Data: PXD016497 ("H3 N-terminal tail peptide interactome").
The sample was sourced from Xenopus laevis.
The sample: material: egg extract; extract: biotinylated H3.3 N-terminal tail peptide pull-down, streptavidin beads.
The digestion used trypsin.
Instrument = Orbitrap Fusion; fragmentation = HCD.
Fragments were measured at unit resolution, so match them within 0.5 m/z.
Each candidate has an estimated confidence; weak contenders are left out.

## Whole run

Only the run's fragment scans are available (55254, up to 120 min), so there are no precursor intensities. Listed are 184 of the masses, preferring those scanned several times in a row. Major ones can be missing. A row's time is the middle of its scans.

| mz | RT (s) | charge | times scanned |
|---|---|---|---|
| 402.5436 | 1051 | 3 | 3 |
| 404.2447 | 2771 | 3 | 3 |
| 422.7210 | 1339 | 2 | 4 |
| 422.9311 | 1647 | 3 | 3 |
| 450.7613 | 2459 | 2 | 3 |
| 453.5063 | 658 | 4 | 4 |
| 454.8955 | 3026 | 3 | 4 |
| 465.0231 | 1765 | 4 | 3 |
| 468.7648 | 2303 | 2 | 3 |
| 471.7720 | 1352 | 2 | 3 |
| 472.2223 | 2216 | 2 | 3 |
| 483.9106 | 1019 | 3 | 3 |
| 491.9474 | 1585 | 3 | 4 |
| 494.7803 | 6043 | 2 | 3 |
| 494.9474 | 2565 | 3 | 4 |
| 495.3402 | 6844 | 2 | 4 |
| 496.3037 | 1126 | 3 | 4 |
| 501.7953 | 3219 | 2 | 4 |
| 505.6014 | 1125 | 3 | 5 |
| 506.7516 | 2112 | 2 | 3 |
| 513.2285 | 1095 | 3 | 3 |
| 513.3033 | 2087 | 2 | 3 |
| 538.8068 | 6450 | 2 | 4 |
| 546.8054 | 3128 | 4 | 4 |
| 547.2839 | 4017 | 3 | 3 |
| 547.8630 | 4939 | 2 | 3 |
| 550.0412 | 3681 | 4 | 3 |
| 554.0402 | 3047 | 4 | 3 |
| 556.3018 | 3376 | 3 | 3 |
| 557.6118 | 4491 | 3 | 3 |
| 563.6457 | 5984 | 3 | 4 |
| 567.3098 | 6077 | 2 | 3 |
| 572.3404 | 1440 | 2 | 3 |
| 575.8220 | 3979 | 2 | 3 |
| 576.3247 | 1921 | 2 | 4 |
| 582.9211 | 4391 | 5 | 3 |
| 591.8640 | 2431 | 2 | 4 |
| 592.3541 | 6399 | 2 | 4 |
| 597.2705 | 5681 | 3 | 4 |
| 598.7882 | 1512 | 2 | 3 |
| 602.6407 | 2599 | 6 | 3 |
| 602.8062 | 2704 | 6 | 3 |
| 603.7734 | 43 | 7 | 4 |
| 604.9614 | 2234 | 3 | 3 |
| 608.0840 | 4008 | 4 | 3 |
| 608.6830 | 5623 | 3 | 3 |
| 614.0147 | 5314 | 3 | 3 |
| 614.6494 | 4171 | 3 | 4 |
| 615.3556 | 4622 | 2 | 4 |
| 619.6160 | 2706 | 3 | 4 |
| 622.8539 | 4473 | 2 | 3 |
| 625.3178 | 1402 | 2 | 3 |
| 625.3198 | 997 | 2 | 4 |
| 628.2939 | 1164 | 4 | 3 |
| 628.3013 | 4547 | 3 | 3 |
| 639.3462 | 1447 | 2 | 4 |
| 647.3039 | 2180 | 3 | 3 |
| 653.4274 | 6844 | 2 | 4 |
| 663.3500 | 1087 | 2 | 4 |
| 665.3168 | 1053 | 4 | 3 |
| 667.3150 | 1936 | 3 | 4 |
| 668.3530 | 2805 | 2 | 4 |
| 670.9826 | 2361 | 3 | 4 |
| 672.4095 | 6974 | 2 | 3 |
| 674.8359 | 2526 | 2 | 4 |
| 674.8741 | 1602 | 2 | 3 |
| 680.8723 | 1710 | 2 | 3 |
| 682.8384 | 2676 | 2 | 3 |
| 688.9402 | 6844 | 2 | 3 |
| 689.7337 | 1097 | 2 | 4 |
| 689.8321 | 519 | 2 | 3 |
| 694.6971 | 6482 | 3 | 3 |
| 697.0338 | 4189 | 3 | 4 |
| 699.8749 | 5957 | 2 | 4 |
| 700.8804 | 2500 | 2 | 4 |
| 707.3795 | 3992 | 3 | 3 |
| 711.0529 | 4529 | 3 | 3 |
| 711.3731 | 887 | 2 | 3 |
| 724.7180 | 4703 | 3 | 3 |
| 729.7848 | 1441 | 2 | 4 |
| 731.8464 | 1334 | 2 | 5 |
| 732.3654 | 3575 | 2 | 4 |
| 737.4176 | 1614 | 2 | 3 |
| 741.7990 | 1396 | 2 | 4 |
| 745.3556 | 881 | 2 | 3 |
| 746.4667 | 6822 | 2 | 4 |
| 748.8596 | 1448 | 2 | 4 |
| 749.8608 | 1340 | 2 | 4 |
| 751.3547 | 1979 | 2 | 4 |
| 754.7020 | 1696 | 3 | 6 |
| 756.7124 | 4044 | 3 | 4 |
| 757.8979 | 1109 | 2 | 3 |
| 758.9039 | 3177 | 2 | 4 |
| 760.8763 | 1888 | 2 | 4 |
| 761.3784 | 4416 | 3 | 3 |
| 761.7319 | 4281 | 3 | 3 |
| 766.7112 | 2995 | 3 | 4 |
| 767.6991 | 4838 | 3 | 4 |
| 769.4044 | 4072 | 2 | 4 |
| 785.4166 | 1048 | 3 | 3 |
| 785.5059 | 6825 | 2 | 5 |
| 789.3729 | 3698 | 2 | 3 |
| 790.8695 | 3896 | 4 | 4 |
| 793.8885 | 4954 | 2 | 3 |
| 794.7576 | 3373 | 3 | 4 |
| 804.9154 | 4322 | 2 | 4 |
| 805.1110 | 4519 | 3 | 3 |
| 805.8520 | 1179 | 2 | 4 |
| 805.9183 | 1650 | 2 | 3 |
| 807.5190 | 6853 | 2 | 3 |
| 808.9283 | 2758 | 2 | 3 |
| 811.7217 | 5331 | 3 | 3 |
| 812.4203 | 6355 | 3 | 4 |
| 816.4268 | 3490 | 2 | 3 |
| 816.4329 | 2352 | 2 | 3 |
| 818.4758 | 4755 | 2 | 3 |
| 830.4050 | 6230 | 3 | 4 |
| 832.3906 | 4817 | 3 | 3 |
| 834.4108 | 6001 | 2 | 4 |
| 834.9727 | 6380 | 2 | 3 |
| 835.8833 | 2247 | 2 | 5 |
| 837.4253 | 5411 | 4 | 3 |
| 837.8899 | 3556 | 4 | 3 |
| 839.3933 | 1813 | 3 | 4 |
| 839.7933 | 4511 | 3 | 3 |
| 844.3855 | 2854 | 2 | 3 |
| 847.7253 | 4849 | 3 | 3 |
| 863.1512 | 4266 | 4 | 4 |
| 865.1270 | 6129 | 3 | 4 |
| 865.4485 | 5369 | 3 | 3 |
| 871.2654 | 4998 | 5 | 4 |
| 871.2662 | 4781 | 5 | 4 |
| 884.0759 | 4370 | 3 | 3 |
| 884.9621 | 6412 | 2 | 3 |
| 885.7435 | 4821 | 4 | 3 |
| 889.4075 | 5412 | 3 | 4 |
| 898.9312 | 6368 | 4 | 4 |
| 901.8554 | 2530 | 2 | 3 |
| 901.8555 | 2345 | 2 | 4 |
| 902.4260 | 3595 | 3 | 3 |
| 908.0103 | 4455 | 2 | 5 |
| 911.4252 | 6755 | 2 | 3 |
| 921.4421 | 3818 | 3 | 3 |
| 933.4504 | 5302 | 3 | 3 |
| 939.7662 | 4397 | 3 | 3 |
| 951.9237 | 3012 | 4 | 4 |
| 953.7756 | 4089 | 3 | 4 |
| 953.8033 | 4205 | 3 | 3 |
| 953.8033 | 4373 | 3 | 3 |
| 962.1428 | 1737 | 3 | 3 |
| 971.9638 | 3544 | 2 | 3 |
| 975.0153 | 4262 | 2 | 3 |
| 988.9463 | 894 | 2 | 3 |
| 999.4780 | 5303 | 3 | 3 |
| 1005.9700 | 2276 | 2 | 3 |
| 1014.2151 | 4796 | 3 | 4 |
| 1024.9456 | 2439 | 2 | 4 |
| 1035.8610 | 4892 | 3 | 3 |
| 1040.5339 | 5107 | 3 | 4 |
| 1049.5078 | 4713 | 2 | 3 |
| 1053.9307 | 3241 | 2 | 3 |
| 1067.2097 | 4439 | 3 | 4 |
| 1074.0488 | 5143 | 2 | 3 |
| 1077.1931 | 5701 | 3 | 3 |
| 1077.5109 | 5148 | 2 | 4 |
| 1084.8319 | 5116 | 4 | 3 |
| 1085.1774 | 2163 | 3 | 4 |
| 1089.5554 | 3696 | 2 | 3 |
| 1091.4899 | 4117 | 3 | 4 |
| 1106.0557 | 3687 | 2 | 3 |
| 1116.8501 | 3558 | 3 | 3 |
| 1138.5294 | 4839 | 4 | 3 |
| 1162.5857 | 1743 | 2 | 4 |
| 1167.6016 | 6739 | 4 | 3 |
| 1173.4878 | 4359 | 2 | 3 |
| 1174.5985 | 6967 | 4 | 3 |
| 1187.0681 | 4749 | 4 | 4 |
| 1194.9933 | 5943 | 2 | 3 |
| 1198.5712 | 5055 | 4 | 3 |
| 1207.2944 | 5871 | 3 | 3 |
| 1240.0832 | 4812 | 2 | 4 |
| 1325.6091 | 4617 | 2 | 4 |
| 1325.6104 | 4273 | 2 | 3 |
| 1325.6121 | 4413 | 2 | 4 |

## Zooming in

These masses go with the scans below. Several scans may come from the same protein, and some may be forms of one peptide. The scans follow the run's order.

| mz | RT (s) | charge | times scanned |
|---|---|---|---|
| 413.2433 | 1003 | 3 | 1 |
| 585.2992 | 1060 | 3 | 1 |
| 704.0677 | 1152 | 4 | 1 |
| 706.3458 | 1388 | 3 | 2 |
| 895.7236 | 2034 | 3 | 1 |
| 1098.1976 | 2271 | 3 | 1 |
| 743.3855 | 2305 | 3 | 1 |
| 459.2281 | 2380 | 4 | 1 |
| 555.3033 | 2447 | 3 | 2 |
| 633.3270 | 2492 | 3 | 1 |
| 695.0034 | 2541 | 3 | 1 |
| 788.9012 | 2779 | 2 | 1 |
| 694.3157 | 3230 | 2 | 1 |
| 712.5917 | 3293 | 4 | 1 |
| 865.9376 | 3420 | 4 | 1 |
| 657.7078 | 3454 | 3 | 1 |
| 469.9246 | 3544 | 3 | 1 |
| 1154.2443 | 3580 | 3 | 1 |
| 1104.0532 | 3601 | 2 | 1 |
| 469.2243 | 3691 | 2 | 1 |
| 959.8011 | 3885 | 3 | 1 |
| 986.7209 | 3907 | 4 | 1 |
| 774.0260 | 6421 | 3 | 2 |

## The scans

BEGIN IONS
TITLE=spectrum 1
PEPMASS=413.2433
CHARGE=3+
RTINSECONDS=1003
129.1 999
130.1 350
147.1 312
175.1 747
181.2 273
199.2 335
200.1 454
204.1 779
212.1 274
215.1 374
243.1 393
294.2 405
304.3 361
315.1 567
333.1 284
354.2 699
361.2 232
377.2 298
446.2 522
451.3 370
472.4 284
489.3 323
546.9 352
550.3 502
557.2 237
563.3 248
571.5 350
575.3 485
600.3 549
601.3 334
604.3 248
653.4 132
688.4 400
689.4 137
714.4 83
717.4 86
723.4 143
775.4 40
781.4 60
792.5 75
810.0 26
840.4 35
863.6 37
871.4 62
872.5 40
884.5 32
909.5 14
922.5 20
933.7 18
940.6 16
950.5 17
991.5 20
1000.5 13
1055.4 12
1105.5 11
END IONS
Best match: KQPPVLELEGK
Match confidence: 99%
Other contenders: none
Protein: Adenylyl cyclase-associated protein 1 (cap1.L, Q6DE60)
Explained peaks: 129.1 -> y1-H2O+ or b2++, 147.1 -> y1+, 204.1 -> y2+, 333.1 -> y3+, 354.2 -> b3+, 446.2 -> y4+, 451.3 -> b4+, 550.3 -> b5+, 557.2 -> y5-H2O+, 575.3 -> y5+, 688.4 -> y6+, 689.4 -> y6+ isotope, 775.4 -> b7-NH3+, 792.5 -> b7+, 884.5 -> y8+

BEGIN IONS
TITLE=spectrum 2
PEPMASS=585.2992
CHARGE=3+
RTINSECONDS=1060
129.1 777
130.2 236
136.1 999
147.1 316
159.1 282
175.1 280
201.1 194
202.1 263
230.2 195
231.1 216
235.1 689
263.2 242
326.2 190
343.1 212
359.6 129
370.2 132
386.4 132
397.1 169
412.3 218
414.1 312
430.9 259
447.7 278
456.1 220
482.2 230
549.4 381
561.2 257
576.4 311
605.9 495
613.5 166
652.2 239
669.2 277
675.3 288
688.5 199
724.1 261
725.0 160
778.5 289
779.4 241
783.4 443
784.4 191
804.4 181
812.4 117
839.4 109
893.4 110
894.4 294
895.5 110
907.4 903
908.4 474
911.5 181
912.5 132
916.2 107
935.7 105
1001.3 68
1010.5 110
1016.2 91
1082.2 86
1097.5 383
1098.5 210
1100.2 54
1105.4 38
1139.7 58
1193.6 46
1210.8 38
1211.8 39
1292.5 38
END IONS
Best match: SNNDLISVQNGSLHQK
Match confidence: 99%
Other contenders: none
Protein: YTH domain-containing family protein (ythdf1.S, A0A974BTF5)
Explained peaks: 129.1 -> y1-H2O+, 147.1 -> y1+, 202.1 -> b2+, 263.2 -> y4++, 412.3 -> y3+, 456.1 -> y8++, 549.4 -> y10++, 605.9 -> y11++, 669.2 -> y6+, 783.4 -> y7+, 784.4 -> y7+ isotope, 804.4 -> b15++, 893.4 -> y8-H2O+, 894.4 -> y8-NH3+, 895.5 -> y8-NH3+ isotope, 911.5 -> y8+, 912.5 -> y8+ isotope, 1010.5 -> y9+, 1097.5 -> y10+, 1098.5 -> y10+ isotope, 1193.6 -> y11-NH3+, 1210.8 -> y11+

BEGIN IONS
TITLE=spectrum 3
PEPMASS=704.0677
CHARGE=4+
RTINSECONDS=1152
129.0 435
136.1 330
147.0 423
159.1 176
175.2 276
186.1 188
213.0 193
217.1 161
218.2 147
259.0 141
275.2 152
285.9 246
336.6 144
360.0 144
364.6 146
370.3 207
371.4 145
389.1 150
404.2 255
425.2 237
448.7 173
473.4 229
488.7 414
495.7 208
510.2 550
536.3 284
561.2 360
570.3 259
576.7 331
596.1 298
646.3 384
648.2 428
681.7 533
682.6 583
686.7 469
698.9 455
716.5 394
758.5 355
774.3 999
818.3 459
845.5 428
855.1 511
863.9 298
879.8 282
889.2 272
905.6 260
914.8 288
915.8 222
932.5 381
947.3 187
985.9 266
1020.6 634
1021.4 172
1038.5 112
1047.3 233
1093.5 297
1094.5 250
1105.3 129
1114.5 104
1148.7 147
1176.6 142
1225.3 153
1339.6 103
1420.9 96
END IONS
Best match: SSERWQPDTEEEYEDSSGNVVNKK
Match confidence: 99%
Other contenders: none
Protein: LOC495359 protein (sf3a3.S, Q5U561)
Explained peaks: 129.0 -> y1-H2O+, 136.1 -> imm Y, 147.0 -> y1+ or a2+, 159.1 -> imm W, 175.2 -> b2+, 275.2 -> y2+, 570.3 -> y5-NH3+ or y15-H2O+++, 576.7 -> y15+++, 646.3 -> b5+, 648.2 -> y17+++, 758.5 -> y7+, 774.3 -> b6+, 845.5 -> y8+, 863.9 -> y15++, 905.6 -> y16-H2O++, 914.8 -> y16++, 932.5 -> y9+, 1020.6 -> y18++, 1176.6 -> y11+, 1339.6 -> y12+

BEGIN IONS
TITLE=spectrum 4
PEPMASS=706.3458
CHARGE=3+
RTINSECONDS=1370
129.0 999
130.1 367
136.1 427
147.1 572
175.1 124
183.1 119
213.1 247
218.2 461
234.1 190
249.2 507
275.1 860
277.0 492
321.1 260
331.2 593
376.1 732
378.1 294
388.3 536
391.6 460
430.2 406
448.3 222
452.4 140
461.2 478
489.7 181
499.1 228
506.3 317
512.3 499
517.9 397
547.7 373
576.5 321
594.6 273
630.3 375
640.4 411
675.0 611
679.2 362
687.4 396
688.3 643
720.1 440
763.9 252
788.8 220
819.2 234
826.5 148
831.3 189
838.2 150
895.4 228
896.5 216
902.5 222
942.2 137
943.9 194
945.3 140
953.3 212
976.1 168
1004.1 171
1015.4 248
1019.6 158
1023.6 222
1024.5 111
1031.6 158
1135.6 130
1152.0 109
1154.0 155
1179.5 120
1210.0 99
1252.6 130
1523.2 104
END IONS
Best match: SEDYKEITQKLSFPM[Oxidation]ER
Match confidence: 95%
Other contenders: none
Protein: phosphoinositide 5-phosphatase (synj2.L, A0A8J0VAJ0)
Explained peaks: 136.1 -> imm Y, 175.1 -> y1+, 391.6 -> y6++, 448.3 -> y7++, 499.1 -> y12+++, 512.3 -> y8++, 547.7 -> b9++, 576.5 -> y9++, 895.4 -> y7+, 942.2 -> y15-H2O++, 1015.4 -> y16++, 1023.6 -> y8+, 1024.5 -> y8+ isotope, 1252.6 -> y10+

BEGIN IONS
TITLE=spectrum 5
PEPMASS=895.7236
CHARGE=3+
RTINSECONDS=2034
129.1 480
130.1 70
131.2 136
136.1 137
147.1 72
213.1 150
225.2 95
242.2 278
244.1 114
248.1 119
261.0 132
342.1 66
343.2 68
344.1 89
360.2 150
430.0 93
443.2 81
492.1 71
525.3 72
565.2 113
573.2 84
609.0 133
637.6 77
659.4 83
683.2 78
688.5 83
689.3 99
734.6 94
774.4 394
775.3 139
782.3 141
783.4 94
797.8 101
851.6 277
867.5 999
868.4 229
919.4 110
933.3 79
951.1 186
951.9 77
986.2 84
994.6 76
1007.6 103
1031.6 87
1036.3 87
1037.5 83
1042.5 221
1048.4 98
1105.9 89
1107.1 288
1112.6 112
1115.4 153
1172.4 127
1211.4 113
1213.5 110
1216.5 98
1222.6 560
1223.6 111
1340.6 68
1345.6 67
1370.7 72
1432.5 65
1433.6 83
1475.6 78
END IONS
Compared with scan 3, the neutral mass is about 128.09 Da lighter. Shared peaks include scan 3's b6+. Shifted by that mass: that scan's y11+ to 1048.4 (y10+ here), y12+ to 1211.4 (y11+ here).
Best match: SSERWQPDTEEEYEDSSGNVVNK
Match confidence: 99%
Other contenders: none
Protein: LOC495359 protein (sf3a3.S, Q5U561)
Explained peaks: 129.1 -> y1-H2O+, 131.2 -> y2++, 136.1 -> imm Y, 244.1 -> y2-NH3+, 261.0 -> y2+, 342.1 -> y3-H2O+, 343.2 -> y3-NH3+, 360.2 -> y3+, 443.2 -> b4-NH3+, 573.2 -> y5+, 609.0 -> b10++, 774.4 -> b6+, 775.3 -> b6+ isotope, 919.4 -> y9+, 986.2 -> b8+, 1048.4 -> y10+, 1211.4 -> y11+, 1216.5 -> b10+, 1340.6 -> y12+, 1345.6 -> b11+

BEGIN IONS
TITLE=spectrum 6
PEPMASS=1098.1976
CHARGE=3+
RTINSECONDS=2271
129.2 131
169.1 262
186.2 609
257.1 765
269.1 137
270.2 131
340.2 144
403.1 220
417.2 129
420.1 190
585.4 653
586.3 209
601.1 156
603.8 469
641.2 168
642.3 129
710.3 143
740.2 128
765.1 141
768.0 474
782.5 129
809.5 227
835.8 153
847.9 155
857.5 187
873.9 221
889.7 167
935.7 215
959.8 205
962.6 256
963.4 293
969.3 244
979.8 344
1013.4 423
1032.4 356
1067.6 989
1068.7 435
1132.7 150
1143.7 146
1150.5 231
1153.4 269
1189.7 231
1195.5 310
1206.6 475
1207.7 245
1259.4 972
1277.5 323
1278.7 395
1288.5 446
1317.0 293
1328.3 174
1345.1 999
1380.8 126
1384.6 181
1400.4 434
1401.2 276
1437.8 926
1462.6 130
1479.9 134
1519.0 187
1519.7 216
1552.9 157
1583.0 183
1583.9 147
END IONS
Best match: NAAYGQGGGPDGNPLGGVQPHAAPGNESHPVLEK
Match confidence: 90%
Other contenders: none
Protein: YTH domain-containing family protein (ythdf1.S, A0A974BTF5)
Explained peaks: 129.2 -> b3++ or y1-H2O+, 169.1 -> b2-NH3+, 186.2 -> b2+, 257.1 -> b3+, 403.1 -> b4-NH3+, 420.1 -> b4+, 585.4 -> y5+, 586.3 -> y5+ isotope, 603.8 -> y11++, 809.5 -> y7+, 962.6 -> y19++, 1067.6 -> y21++, 1153.4 -> y23++, 1206.6 -> y11+, 1207.7 -> y11+ isotope, 1259.4 -> y25++, 1277.5 -> y12+, 1345.1 -> y28++, 1519.0 -> y31++

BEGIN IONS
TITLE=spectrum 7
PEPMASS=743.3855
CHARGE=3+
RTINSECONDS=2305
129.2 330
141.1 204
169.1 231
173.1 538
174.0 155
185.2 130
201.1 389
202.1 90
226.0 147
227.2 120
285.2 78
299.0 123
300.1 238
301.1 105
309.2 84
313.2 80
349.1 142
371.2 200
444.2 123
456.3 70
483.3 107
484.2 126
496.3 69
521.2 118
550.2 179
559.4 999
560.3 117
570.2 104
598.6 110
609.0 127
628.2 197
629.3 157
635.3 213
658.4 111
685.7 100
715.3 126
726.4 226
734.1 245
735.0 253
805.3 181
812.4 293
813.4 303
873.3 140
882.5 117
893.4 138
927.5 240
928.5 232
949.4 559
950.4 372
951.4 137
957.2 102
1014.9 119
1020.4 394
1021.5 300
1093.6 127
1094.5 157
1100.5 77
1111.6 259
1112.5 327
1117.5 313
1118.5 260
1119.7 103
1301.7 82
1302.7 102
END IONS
Best match: SLVALKAEDPSPAGSAVNTASDK
Match confidence: 99%
Other contenders: none
Protein: Valine--tRNA ligase (vars1.S, Q5U5C2)
Explained peaks: 129.2 -> y1-H2O+, 173.1 -> a2+, 201.1 -> b2+, 300.1 -> b3+, 349.1 -> y3+, 371.2 -> b4+, 456.3 -> a5+, 484.2 -> b5+, 521.2 -> y5+, 559.4 -> y12++, 635.3 -> y6+, 805.3 -> y8+, 812.4 -> b8+, 873.3 -> y18++, 927.5 -> b9+, 949.4 -> y10+, 950.4 -> y10+ isotope, 1014.9 -> y21++, 1020.4 -> y11+, 1021.5 -> y11+ isotope, 1094.5 -> b11-NH3+, 1100.5 -> y12-NH3+, 1111.6 -> b11+, 1117.5 -> y12+, 1118.5 -> y12+ isotope, 1301.7 -> y14+

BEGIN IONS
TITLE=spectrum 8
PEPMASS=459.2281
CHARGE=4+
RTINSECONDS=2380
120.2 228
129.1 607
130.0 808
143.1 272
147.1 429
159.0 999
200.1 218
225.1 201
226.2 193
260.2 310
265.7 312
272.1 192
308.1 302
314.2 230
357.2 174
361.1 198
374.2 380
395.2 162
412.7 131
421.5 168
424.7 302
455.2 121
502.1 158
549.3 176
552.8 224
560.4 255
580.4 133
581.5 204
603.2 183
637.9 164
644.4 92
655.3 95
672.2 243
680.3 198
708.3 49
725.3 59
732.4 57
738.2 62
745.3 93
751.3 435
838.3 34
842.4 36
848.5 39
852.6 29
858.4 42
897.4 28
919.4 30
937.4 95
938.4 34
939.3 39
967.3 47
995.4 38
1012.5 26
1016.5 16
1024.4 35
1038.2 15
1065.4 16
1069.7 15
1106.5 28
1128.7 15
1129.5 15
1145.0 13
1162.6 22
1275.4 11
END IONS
Best match: AVHSYNPKDFDWNLK
Match confidence: 99%
Other contenders: none
Protein: YTH domain-containing family protein (ythdf1.S, A0A974BTF5)
Explained peaks: 120.2 -> imm F, 129.1 -> y1-H2O+, 130.0 -> y1-NH3+, 143.1 -> a2+, 147.1 -> y1+, 159.0 -> imm W, 260.2 -> y2+, 308.1 -> b3+, 357.2 -> y3-NH3+, 374.2 -> y3+, 395.2 -> b4+, 560.4 -> y4+, 580.4 -> b10++, 637.9 -> b11++, 644.4 -> a6+, 655.3 -> b6-NH3+, 672.2 -> b6+, 751.3 -> b7-H2O+, 897.4 -> b8+, 919.4 -> y7-H2O+, 937.4 -> y7+, 938.4 -> y7+ isotope, 995.4 -> b9-NH3+, 1012.5 -> b9+, 1162.6 -> y9+

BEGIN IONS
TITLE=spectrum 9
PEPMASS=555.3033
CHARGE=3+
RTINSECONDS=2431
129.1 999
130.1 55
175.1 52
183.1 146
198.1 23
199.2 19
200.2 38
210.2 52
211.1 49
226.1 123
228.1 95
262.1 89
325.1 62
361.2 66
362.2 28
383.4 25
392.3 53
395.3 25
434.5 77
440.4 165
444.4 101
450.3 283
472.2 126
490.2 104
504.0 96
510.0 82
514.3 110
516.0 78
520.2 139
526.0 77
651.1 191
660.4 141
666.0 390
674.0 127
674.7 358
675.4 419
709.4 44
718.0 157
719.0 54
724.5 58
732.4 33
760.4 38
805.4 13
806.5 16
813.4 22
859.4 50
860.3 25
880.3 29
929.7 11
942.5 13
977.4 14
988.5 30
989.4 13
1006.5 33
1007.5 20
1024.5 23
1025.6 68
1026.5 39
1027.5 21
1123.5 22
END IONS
Best match: not identified

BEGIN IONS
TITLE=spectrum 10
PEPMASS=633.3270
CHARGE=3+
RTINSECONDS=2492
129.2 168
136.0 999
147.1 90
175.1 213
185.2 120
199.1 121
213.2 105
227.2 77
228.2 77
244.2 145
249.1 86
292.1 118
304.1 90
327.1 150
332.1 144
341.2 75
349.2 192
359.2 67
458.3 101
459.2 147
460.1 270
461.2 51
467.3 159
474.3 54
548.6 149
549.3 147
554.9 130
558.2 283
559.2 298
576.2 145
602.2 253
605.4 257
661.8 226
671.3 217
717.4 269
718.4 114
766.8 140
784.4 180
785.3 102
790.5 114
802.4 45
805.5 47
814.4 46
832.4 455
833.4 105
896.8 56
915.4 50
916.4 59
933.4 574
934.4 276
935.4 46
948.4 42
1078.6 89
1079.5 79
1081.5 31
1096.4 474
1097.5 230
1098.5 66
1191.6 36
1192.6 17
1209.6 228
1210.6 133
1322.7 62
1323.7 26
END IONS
Best match: QGYQVILYTDDTTRPK
Match confidence: 99%
Other contenders: none
Protein: Vitellogenin B1 (vtg b1, Q7SZF6)
Explained peaks: 129.2 -> y1-H2O+, 136.0 -> imm Y, 147.1 -> y1+, 175.1 -> b3++, 227.2 -> y2-NH3+, 244.2 -> y2+, 332.1 -> b3-NH3+, 349.2 -> b3+, 359.2 -> y6++, 458.3 -> y8-H2O++, 459.2 -> b4-H2O+, 460.1 -> b4-NH3+, 461.2 -> b4-NH3+ isotope, 467.3 -> y8++, 474.3 -> b8-H2O++, 548.6 -> y9++, 558.2 -> b5-H2O+, 559.2 -> b5-NH3+, 576.2 -> b5+, 602.2 -> y5+, 605.4 -> y10++, 661.8 -> y11++, 671.3 -> b6-H2O+, 717.4 -> y6+, 718.4 -> y6+ isotope, 784.4 -> b7-H2O+, 785.3 -> b7-H2O+ isotope, 802.4 -> b7+, 814.4 -> y7-H2O+, 832.4 -> y7+, 833.4 -> y7+ isotope, 915.4 -> y8-H2O+, 916.4 -> y8-NH3+, 933.4 -> y8+, 934.4 -> y8+ isotope, 948.4 -> b8-NH3+, 1096.4 -> y9+, 1097.5 -> y9+ isotope, 1191.6 -> y10-H2O+, 1209.6 -> y10+, 1210.6 -> y10+ isotope, 1322.7 -> y11+, 1323.7 -> y11+ isotope

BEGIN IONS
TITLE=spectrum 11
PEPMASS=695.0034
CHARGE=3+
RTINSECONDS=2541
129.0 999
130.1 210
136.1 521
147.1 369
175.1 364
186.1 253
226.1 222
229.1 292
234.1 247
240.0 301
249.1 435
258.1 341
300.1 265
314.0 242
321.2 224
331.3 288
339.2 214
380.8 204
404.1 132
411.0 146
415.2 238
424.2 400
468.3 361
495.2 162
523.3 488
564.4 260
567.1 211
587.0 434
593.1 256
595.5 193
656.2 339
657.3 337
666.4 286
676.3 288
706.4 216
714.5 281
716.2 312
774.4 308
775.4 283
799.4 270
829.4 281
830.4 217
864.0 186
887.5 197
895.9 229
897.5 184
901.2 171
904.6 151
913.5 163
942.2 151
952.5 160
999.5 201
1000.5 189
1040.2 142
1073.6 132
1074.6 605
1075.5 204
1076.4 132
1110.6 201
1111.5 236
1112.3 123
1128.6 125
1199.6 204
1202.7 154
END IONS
Best match: EQVEAVNNAEGIIHDTESK
Match confidence: 99%
Other contenders: none
Protein: Stress-70 protein, mitochondrial (hspa9.L, Q7ZX77)
Explained peaks: 129.0 -> y1-H2O+, 147.1 -> y1+, 234.1 -> y2+, 258.1 -> b2+, 339.2 -> b3-H2O+, 415.2 -> y7++, 468.3 -> b4-H2O+, 656.2 -> b6+, 714.5 -> y13++, 716.2 -> y6+, 799.4 -> y15++, 829.4 -> y7+, 864.0 -> y16++, 904.6 -> y17-H2O++, 913.5 -> y17++, 999.5 -> y9+, 1128.6 -> y10+, 1199.6 -> y11+

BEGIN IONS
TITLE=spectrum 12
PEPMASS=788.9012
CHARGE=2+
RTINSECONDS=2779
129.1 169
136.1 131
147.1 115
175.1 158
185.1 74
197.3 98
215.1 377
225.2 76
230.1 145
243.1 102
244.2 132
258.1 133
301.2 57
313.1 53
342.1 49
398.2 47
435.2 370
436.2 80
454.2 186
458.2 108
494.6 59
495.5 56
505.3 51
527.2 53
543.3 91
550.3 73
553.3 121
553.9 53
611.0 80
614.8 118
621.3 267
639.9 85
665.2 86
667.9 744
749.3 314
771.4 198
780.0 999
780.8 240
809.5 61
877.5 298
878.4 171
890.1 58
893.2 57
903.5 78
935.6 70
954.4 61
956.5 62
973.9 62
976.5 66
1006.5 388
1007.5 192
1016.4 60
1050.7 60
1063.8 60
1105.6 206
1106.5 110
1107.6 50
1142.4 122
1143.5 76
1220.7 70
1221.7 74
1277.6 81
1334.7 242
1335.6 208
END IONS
Best match: EIGGDVEKQADLFR
Match confidence: 99%
Other contenders: none
Protein: Adenylyl cyclase-associated protein 1 (cap1.L, Q6DE60)
Explained peaks: 175.1 -> y1+, 215.1 -> a2+, 225.2 -> b2-H2O+, 243.1 -> b2+, 435.2 -> y3+, 436.2 -> y3+ isotope, 454.2 -> b5-H2O+, 543.3 -> a6+, 550.3 -> y4+, 553.3 -> b6-H2O+ or y9++, 611.0 -> y10++, 621.3 -> y5+, 667.9 -> y12++, 749.3 -> y6+, 780.0 -> precursor-H2O++, 877.5 -> y7+, 878.4 -> y7+ isotope, 956.5 -> b9+, 1006.5 -> y8+, 1007.5 -> y8+ isotope, 1105.6 -> y9+, 1106.5 -> y9+ isotope, 1142.4 -> b11+, 1143.5 -> b11+ isotope, 1220.7 -> y10+, 1277.6 -> y11+, 1334.7 -> y12+, 1335.6 -> y12+ isotope

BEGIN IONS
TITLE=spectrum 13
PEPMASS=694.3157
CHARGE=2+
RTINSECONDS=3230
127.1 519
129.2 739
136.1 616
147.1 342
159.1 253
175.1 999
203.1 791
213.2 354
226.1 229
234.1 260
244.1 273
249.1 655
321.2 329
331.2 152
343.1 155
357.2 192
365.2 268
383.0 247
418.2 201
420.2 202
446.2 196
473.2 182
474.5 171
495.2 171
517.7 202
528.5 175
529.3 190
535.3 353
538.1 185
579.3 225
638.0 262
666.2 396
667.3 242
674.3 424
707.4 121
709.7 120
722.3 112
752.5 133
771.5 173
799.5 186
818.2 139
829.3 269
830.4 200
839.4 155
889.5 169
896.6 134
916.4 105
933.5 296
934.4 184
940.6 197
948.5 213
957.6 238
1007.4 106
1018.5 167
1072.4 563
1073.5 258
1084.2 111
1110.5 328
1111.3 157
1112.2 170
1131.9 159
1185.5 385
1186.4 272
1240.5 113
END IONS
Best match: AMLDQYMDVSSK
Match confidence: 99%
Other contenders: none
Protein: LOC495359 protein (sf3a3.S, Q5U561)
Explained peaks: 129.2 -> y1-H2O+, 136.1 -> imm Y, 147.1 -> y1+, 175.1 -> a2+, 203.1 -> b2+, 234.1 -> y2+, 321.2 -> y3+, 420.2 -> y4+, 535.3 -> y5+, 666.2 -> y6+, 722.3 -> b6+, 829.3 -> y7+, 957.6 -> y8+, 1072.4 -> y9+, 1073.5 -> y9+ isotope, 1185.5 -> y10+, 1186.4 -> y10+ isotope

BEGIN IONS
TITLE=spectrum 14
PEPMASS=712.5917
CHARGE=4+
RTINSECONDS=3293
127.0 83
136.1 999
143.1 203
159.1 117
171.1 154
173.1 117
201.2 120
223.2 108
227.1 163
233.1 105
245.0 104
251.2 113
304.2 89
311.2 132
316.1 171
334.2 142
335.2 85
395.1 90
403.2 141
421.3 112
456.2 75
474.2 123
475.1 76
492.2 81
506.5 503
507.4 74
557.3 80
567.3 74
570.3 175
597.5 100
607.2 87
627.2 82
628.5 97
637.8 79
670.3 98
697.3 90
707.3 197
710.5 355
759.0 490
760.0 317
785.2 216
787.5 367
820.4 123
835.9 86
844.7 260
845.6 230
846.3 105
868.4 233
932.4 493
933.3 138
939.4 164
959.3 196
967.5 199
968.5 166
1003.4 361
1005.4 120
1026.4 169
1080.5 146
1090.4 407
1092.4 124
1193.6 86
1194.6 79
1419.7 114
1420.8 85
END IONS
Best match: IGEEQSAEDAEDGPPELLFIHGGHTAK
Match confidence: 99%
Other contenders: none
Protein: Histone-binding protein RBBP7 (rbbp7, Q8AVH1)
Explained peaks: 143.1 -> a2+, 171.1 -> b2+, 201.2 -> y2-NH3+, 456.2 -> y4+, 474.2 -> y13+++, 506.5 -> y14+++, 557.3 -> b5+, 570.3 -> y6+, 597.5 -> y11++, 627.2 -> b6-NH3+, 637.8 -> b12++, 697.3 -> b7-H2O+, 707.3 -> y7+, 710.5 -> y13++, 759.0 -> y14++, 787.5 -> y15++, 820.4 -> y8+, 835.9 -> y16-H2O++, 932.4 -> b18-H2O++, 959.3 -> b9+, 967.5 -> y9+, 1005.4 -> b19-H2O++, 1080.5 -> y10+, 1193.6 -> y11+, 1194.6 -> y11+ isotope, 1419.7 -> y13+, 1420.8 -> y13+ isotope

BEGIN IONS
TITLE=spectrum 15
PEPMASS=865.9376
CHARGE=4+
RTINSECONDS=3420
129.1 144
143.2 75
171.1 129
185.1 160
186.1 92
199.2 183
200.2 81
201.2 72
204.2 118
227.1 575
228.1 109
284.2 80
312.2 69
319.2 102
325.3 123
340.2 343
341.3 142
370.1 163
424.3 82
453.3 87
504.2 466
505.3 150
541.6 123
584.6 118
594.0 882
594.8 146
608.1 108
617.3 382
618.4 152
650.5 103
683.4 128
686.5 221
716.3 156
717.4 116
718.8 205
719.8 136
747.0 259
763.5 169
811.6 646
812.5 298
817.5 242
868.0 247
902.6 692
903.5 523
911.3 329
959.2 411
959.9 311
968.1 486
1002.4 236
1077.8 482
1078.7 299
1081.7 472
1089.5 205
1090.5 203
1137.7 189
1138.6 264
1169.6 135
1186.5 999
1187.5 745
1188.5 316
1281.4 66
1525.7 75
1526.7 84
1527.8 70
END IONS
Best match: AVLGNKEHQSENGQEISLPELPSGQTVIGQDGK picked at isotope +1
Match confidence: 60%
Other contenders: AVLGNKEHQSEN[Deamidated]GQEISLPELPSGQTVIGQDGK (20%)
Protein: Uncharacterized protein LOC100049128 isoform X1 (siva1.S, A0A8J1LMK9), if the peptide is right
Explained peaks (top candidate): 129.1 -> y1-H2O+, 143.2 -> a2+, 171.1 -> b2+, 204.2 -> y2+, 284.2 -> b3+, 319.2 -> y3+, 504.2 -> y5+, 505.3 -> y5+ isotope, 594.0 -> y12++, 608.1 -> b17+++, 617.3 -> y6+, 618.4 -> y6+ isotope, 650.5 -> y13++, 716.3 -> y7+, 747.0 -> b14++, 763.5 -> y15++, 811.6 -> b15++, 817.5 -> y8+, 868.0 -> b16++, 902.6 -> b17-H2O++, 911.3 -> b17++, 959.9 -> y27+++, 968.1 -> b18++, 1089.5 -> y11+, 1137.7 -> b21++, 1169.6 -> y12-NH3+, 1186.5 -> y12+, 1187.5 -> y12+ isotope, 1525.7 -> y15+, 1526.7 -> y15+ isotope

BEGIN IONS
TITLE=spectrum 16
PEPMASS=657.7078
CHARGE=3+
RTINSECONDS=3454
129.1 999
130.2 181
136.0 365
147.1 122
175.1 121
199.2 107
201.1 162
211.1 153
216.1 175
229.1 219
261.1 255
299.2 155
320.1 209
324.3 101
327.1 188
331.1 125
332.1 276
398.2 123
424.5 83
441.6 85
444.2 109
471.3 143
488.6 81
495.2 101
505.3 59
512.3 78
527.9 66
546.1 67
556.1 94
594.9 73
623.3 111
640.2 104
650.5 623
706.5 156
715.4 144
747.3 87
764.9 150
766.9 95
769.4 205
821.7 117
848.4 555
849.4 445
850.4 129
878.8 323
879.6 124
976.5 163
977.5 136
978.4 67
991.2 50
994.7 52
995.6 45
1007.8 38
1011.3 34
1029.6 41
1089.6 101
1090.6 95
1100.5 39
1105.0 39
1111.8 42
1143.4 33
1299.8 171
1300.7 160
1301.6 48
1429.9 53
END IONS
Best match: SKDIVEPLLKPQWYVR
Match confidence: 99%
Other contenders: none
Protein: Valine--tRNA ligase (vars1.S, Q5U5C2)
Explained peaks: 136.0 -> imm Y, 175.1 -> y1+, 199.2 -> b2-NH3+, 216.1 -> b2+, 331.1 -> b3+, 441.6 -> b8++, 444.2 -> b4+, 512.3 -> b13+++, 623.3 -> y4+, 650.5 -> y10++, 715.4 -> y11++, 764.9 -> y12++, 769.4 -> b7+, 848.4 -> y6+, 878.8 -> y14++, 976.5 -> y7+, 1089.6 -> y8+, 1299.8 -> y10+, 1300.7 -> y10+ isotope

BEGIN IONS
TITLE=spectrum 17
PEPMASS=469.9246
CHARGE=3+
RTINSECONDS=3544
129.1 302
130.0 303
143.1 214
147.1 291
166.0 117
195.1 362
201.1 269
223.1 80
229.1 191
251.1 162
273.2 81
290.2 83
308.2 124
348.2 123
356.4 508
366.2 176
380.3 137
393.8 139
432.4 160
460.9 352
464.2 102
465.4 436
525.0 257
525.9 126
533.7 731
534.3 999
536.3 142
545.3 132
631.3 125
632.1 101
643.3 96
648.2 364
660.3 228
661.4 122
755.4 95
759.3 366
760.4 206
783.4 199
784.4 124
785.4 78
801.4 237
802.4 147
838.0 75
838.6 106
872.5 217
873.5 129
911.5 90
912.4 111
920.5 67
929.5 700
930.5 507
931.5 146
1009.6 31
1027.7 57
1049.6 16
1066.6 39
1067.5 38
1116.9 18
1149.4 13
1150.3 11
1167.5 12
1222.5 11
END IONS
Best match: [Acetyl]-ADIHGLVDRLEK
Match confidence: 99%
Other contenders: none
Protein: Adenylyl cyclase-associated protein 1 (cap1.L, Q6DE60)
Explained peaks: 129.1 -> y1-H2O+, 130.0 -> y1-NH3+, 147.1 -> y1+, 195.1 -> y3++, 201.1 -> a2+, 229.1 -> b2+, 273.2 -> y4++, 356.4 -> y9+++, 380.3 -> y6++, 432.4 -> b8++ or y11+++, 464.2 -> precursor-H2O+++, 465.4 -> y8++, 525.0 -> y9-H2O++, 533.7 -> y9++, 536.3 -> b5+, 545.3 -> y4+, 631.3 -> b11++ or b6-H2O+, 643.3 -> y5-NH3+, 648.2 -> y11++, 660.3 -> y5+, 661.4 -> y5+ isotope, 759.3 -> y6+, 760.4 -> y6+ isotope, 872.5 -> y7+, 873.5 -> y7+ isotope, 911.5 -> y8-H2O+, 929.5 -> y8+, 930.5 -> y8+ isotope, 1066.6 -> y9+

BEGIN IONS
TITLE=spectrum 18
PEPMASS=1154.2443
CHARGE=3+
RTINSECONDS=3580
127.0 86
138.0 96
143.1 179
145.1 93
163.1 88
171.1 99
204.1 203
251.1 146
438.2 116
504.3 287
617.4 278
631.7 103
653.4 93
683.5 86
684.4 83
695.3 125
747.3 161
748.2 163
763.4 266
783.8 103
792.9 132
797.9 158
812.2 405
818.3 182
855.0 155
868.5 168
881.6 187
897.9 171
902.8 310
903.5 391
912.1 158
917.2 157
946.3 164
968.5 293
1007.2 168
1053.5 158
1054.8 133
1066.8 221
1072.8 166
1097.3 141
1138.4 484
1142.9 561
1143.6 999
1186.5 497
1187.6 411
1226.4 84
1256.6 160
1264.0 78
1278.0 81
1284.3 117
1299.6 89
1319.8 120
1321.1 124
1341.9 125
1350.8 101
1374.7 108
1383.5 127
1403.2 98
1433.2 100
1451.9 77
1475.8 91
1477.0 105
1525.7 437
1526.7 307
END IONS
Best match: AVLGNKEHQSEN[Deamidated]GQEISLPELPSGQTVIGQDGK
Match confidence: 55%
Other contenders: AVLGN[Deamidated]KEHQSENGQEISLPELPSGQTVIGQDGK (15%); AVLGNKEHQ[Deamidated]SENGQEISLPELPSGQTVIGQDGK (10%); AVLGNKEHQSENGQ[Deamidated]EISLPELPSGQTVIGQDGK (5%)
The peaks do not settle the modification site.
Protein: Uncharacterized protein LOC100049128 isoform X1 (siva1.S, A0A8J1LMK9)
Explained peaks (top candidate): 143.1 -> a2+, 171.1 -> b2+, 204.1 -> y2+, 438.2 -> b5-NH3+, 504.3 -> y5+, 617.4 -> y6+, 683.5 -> b13++, 695.3 -> b7-NH3+, 747.3 -> b14++, 763.4 -> y15++, 812.2 -> b15++, 868.5 -> b16++, 912.1 -> b17++, 917.2 -> y26+++, 968.5 -> b18++, 1138.4 -> b21++, 1186.5 -> y12+, 1187.6 -> y12+ isotope, 1299.6 -> y13+, 1525.7 -> y15+, 1526.7 -> y15+ isotope

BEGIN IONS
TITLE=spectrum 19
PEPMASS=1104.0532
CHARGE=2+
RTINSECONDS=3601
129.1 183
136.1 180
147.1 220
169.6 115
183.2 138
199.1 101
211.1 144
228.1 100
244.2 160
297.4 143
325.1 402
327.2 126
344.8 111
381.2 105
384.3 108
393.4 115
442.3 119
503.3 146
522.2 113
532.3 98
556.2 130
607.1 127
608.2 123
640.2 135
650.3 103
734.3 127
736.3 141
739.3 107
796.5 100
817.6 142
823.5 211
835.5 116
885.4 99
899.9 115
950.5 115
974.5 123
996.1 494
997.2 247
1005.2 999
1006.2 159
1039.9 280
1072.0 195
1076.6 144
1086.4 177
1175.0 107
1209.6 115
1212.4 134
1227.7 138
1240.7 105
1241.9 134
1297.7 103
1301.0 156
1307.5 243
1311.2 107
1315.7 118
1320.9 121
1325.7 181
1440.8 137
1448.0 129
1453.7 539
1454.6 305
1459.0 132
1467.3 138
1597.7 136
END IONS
Best match: VVPLNSGSPEYNDVQSQFVK
Match confidence: 99%
Other contenders: none
Protein: Protein mono-ADP-ribosyltransferase PARP14 (LOC108702883, A0A1L8ENP2)
Explained peaks: 129.1 -> y1-H2O+, 136.1 -> imm Y, 147.1 -> y1+, 199.1 -> b2+, 228.1 -> y2-H2O+, 381.2 -> a4+, 393.4 -> y3+, 503.3 -> y4-H2O+, 650.3 -> b7-NH3+, 736.3 -> y6+ or b8-H2O+, 823.5 -> a9+, 835.5 -> y7+, 899.9 -> y16++, 950.5 -> y8+, 996.1 -> y18-H2O++, 1005.2 -> y18++, 1209.6 -> y10-H2O+, 1227.7 -> y10+, 1240.7 -> b12-NH3+, 1453.7 -> y12+, 1454.6 -> y12+ isotope, 1597.7 -> y14+

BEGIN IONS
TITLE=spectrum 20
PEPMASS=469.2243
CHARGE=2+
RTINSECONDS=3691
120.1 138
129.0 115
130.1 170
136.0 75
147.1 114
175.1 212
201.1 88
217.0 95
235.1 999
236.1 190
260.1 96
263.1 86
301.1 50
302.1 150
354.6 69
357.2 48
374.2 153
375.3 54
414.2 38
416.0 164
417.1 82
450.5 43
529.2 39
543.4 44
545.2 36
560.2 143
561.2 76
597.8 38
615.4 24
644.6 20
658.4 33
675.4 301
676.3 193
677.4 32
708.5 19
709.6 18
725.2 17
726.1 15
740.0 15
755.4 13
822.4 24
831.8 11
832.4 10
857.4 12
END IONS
Relative to scan 8, this peptide measures about 896.45 Da lighter. Recurring here: scan 8's y1+, y2+, y3+ and y4+.
Best match: DFDWNLK
Match confidence: 99%
Other contenders: none
Protein: YTH domain-containing family protein (ythdf1.S, A0A974BTF5)
Explained peaks: 120.1 -> imm F, 129.0 -> y1-H2O+, 130.1 -> y1-NH3+, 147.1 -> y1+, 235.1 -> a2+, 260.1 -> y2+, 263.1 -> b2+, 357.2 -> y3-NH3+, 374.2 -> y3+, 375.3 -> y3+ isotope, 543.4 -> y4-NH3+, 560.2 -> y4+, 658.4 -> y5-NH3+, 675.4 -> y5+, 822.4 -> y6+

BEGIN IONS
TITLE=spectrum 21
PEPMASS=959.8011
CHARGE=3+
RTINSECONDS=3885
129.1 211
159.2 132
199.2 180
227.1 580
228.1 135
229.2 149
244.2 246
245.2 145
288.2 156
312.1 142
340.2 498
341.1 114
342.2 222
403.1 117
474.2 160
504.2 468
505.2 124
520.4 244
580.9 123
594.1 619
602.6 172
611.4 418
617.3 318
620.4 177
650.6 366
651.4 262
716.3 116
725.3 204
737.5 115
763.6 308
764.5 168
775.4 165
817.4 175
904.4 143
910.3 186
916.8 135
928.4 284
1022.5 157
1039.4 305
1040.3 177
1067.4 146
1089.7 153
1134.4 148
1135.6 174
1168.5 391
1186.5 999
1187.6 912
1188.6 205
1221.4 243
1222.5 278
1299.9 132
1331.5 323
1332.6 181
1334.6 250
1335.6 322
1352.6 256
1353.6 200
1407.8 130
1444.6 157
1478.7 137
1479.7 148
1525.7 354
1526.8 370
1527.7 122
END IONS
Best match: EHQSENGQEISLPELPSGQTVIGQDGK
Match confidence: 99%
Other contenders: none
Protein: Uncharacterized protein LOC100049128 isoform X1 (siva1.S, A0A8J1LMK9)
Explained peaks: 129.1 -> y1-H2O+, 504.2 -> y5+, 505.2 -> y5+ isotope, 520.4 -> b9++, 617.3 -> y6+, 620.4 -> b11++, 650.6 -> y13++, 716.3 -> y7+, 725.3 -> b6+, 763.6 -> y15++, 817.4 -> y8+, 910.3 -> b8+, 916.8 -> y26+++, 928.4 -> y9-NH3+, 1039.4 -> b9+, 1040.3 -> b9+ isotope, 1089.7 -> y11+, 1134.4 -> y22++ or b10-H2O+, 1168.5 -> y12-H2O+, 1186.5 -> y12+, 1221.4 -> b11-H2O+, 1222.5 -> b11-NH3+, 1334.6 -> b12-H2O+, 1335.6 -> b12-NH3+, 1352.6 -> b12+, 1353.6 -> b12+ isotope, 1525.7 -> y15+, 1526.8 -> y15+ isotope

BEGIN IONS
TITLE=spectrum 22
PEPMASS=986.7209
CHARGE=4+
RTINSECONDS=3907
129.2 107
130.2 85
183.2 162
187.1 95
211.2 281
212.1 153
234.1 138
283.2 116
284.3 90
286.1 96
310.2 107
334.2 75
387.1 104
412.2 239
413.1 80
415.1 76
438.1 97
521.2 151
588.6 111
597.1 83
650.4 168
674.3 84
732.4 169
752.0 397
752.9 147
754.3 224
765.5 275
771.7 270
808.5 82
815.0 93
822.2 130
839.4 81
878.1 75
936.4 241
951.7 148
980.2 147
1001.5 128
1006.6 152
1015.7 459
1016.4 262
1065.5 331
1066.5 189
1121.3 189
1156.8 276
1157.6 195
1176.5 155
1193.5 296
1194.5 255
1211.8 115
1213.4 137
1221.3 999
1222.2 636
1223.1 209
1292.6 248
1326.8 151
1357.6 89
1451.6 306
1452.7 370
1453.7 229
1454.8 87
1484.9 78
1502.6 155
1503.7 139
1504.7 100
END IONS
Best match: EFGVQIKFPDREETPQGAPNAEPLVQENGDEGTESK picked at isotope +1
Match confidence: 90%
Other contenders: none
Protein: a variant or close relative of Vigilin (hdlbp.L, A0A1L8GAR0)
Explained peaks: 129.2 -> y1-H2O+, 234.1 -> y2+, 334.2 -> b3+, 415.1 -> b4-H2O+, 521.2 -> y5+, 650.4 -> y6+, 674.3 -> b6+, 752.0 -> y14++, 765.5 -> y7+, 771.7 -> b21+++, 839.4 -> b14++, 936.4 -> y9+, 951.7 -> b16++, 980.2 -> b17++, 1006.6 -> b18-H2O++, 1015.7 -> b18++, 1065.5 -> y10+, 1066.5 -> y10+ isotope, 1121.3 -> b20++, 1156.8 -> b21++, 1176.5 -> y11-NH3+, 1193.5 -> y11+, 1194.5 -> y11+ isotope, 1221.3 -> b22++, 1292.6 -> y12+, 1502.6 -> y14+, 1503.7 -> y14+ isotope

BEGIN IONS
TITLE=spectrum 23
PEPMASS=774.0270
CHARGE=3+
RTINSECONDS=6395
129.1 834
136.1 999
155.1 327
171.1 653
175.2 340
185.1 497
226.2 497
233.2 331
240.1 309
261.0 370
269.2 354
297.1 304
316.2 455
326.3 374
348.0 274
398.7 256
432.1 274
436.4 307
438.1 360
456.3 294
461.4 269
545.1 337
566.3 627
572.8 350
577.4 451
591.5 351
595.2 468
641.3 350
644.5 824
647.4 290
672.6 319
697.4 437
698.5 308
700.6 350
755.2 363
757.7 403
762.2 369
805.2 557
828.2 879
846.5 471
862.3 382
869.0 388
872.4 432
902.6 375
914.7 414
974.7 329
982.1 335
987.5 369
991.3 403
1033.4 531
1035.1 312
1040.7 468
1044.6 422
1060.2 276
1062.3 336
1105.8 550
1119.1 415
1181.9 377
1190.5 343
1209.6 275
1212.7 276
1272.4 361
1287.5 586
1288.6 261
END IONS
Best match: SAGEEVAEFLPGAAYMMGFNTK
Match confidence: 90%
Other contenders: none
Protein: a variant or close relative of Vitellogenin B1 (vtg b1, Q7SZF6)
Explained peaks: 129.1 -> y1-H2O+, 136.1 -> imm Y, 456.3 -> b5-H2O+, 566.3 -> y5+, 644.5 -> y12++, 697.4 -> y6+, 828.2 -> y7+, 991.3 -> y8+, 1033.4 -> b10+, 1062.3 -> y9+, 1190.5 -> y11+, 1287.5 -> y12+, 1288.6 -> y12+ isotope

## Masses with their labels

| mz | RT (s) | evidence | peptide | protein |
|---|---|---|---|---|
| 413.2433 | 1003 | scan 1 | KQPPVLELEGK | cap1.L |
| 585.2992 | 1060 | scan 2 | SNNDLISVQNGSLHQK | ythdf1.S |
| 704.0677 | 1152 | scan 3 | SSERWQPDTEEEYEDSSGNVVNKK | sf3a3.S |
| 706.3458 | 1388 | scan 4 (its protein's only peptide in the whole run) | SEDYKEITQKLSFPM[Oxidation]ER | synj2.L (rests on one peptide) |
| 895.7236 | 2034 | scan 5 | SSERWQPDTEEEYEDSSGNVVNK | sf3a3.S |
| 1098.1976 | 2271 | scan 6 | NAAYGQGGGPDGNPLGGVQPHAAPGNESHPVLEK | ythdf1.S |
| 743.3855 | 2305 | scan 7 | SLVALKAEDPSPAGSAVNTASDK | vars1.S |
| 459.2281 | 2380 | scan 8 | AVHSYNPKDFDWNLK | ythdf1.S |
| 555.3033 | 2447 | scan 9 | unassigned | - |
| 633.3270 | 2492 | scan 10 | QGYQVILYTDDTTRPK | vtg b1 |
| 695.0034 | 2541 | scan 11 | EQVEAVNNAEGIIHDTESK | hspa9.L |
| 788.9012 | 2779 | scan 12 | EIGGDVEKQADLFR | cap1.L |
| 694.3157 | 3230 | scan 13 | AMLDQYMDVSSK | sf3a3.S |
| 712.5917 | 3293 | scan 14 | IGEEQSAEDAEDGPPELLFIHGGHTAK | rbbp7 |
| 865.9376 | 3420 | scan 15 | AVLGNKEHQSENGQEISLPELPSGQTVIGQDGK picked at isotope +1 (uncertain) | siva1.S, if the peptide is right |
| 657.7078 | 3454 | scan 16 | SKDIVEPLLKPQWYVR | vars1.S |
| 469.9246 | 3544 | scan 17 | [Acetyl]-ADIHGLVDRLEK | cap1.L |
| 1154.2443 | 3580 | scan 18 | AVLGNKEHQSEN[Deamidated]GQEISLPELPSGQTVIGQDGK (site uncertain) | siva1.S |
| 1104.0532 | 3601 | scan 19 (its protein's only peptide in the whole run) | VVPLNSGSPEYNDVQSQFVK | Protein mono-ADP-ribosyltransferase PARP14 (A0A1L8ENP2) (rests on one peptide) |
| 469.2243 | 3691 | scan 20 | DFDWNLK | ythdf1.S |
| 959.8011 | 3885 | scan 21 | EHQSENGQEISLPELPSGQTVIGQDGK | siva1.S |
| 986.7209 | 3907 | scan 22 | EFGVQIKFPDREETPQGAPNAEPLVQENGDEGTESK picked at isotope +1 | a variant or close relative of hdlbp.L |
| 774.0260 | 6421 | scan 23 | SAGEEVAEFLPGAAYMMGFNTK | a variant or close relative of vtg b1 |

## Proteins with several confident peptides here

- Scans 1, 12 and 17: 3 peptides of Adenylyl cyclase-associated protein 1 (cap1.L, Q6DE60). These scans cover residues 2-13, 58-71 and 318-328 of its 476 residues.
- Scans 2, 6, 8 and 20: 4 peptides of YTH domain-containing family protein (ythdf1.S, A0A974BTF5). These scans cover residues 24-39, 357-390 and 393-407 of its 579 residues.
- Scans 3, 5 and 13: 3 peptides of LOC495359 protein (sf3a3.S, Q5U561). These scans cover residues 45-56 and 467-490 of its 501 residues.
- Scans 7 and 16: 2 peptides of Valine--tRNA ligase (vars1.S, Q5U5C2). These scans cover residues 645-660 and 1141-1163 of its 1243 residues.
- Scans 10 and 23: 2 peptides of Vitellogenin B1 (vtg b1, Q7SZF6) or of its close relatives.
- Scans 18 and 21: 2 peptides of Uncharacterized protein LOC100049128 isoform X1 (siva1.S, A0A8J1LMK9). These scans cover residues 52-84 of its 196 residues. Scan 15 may belong here too.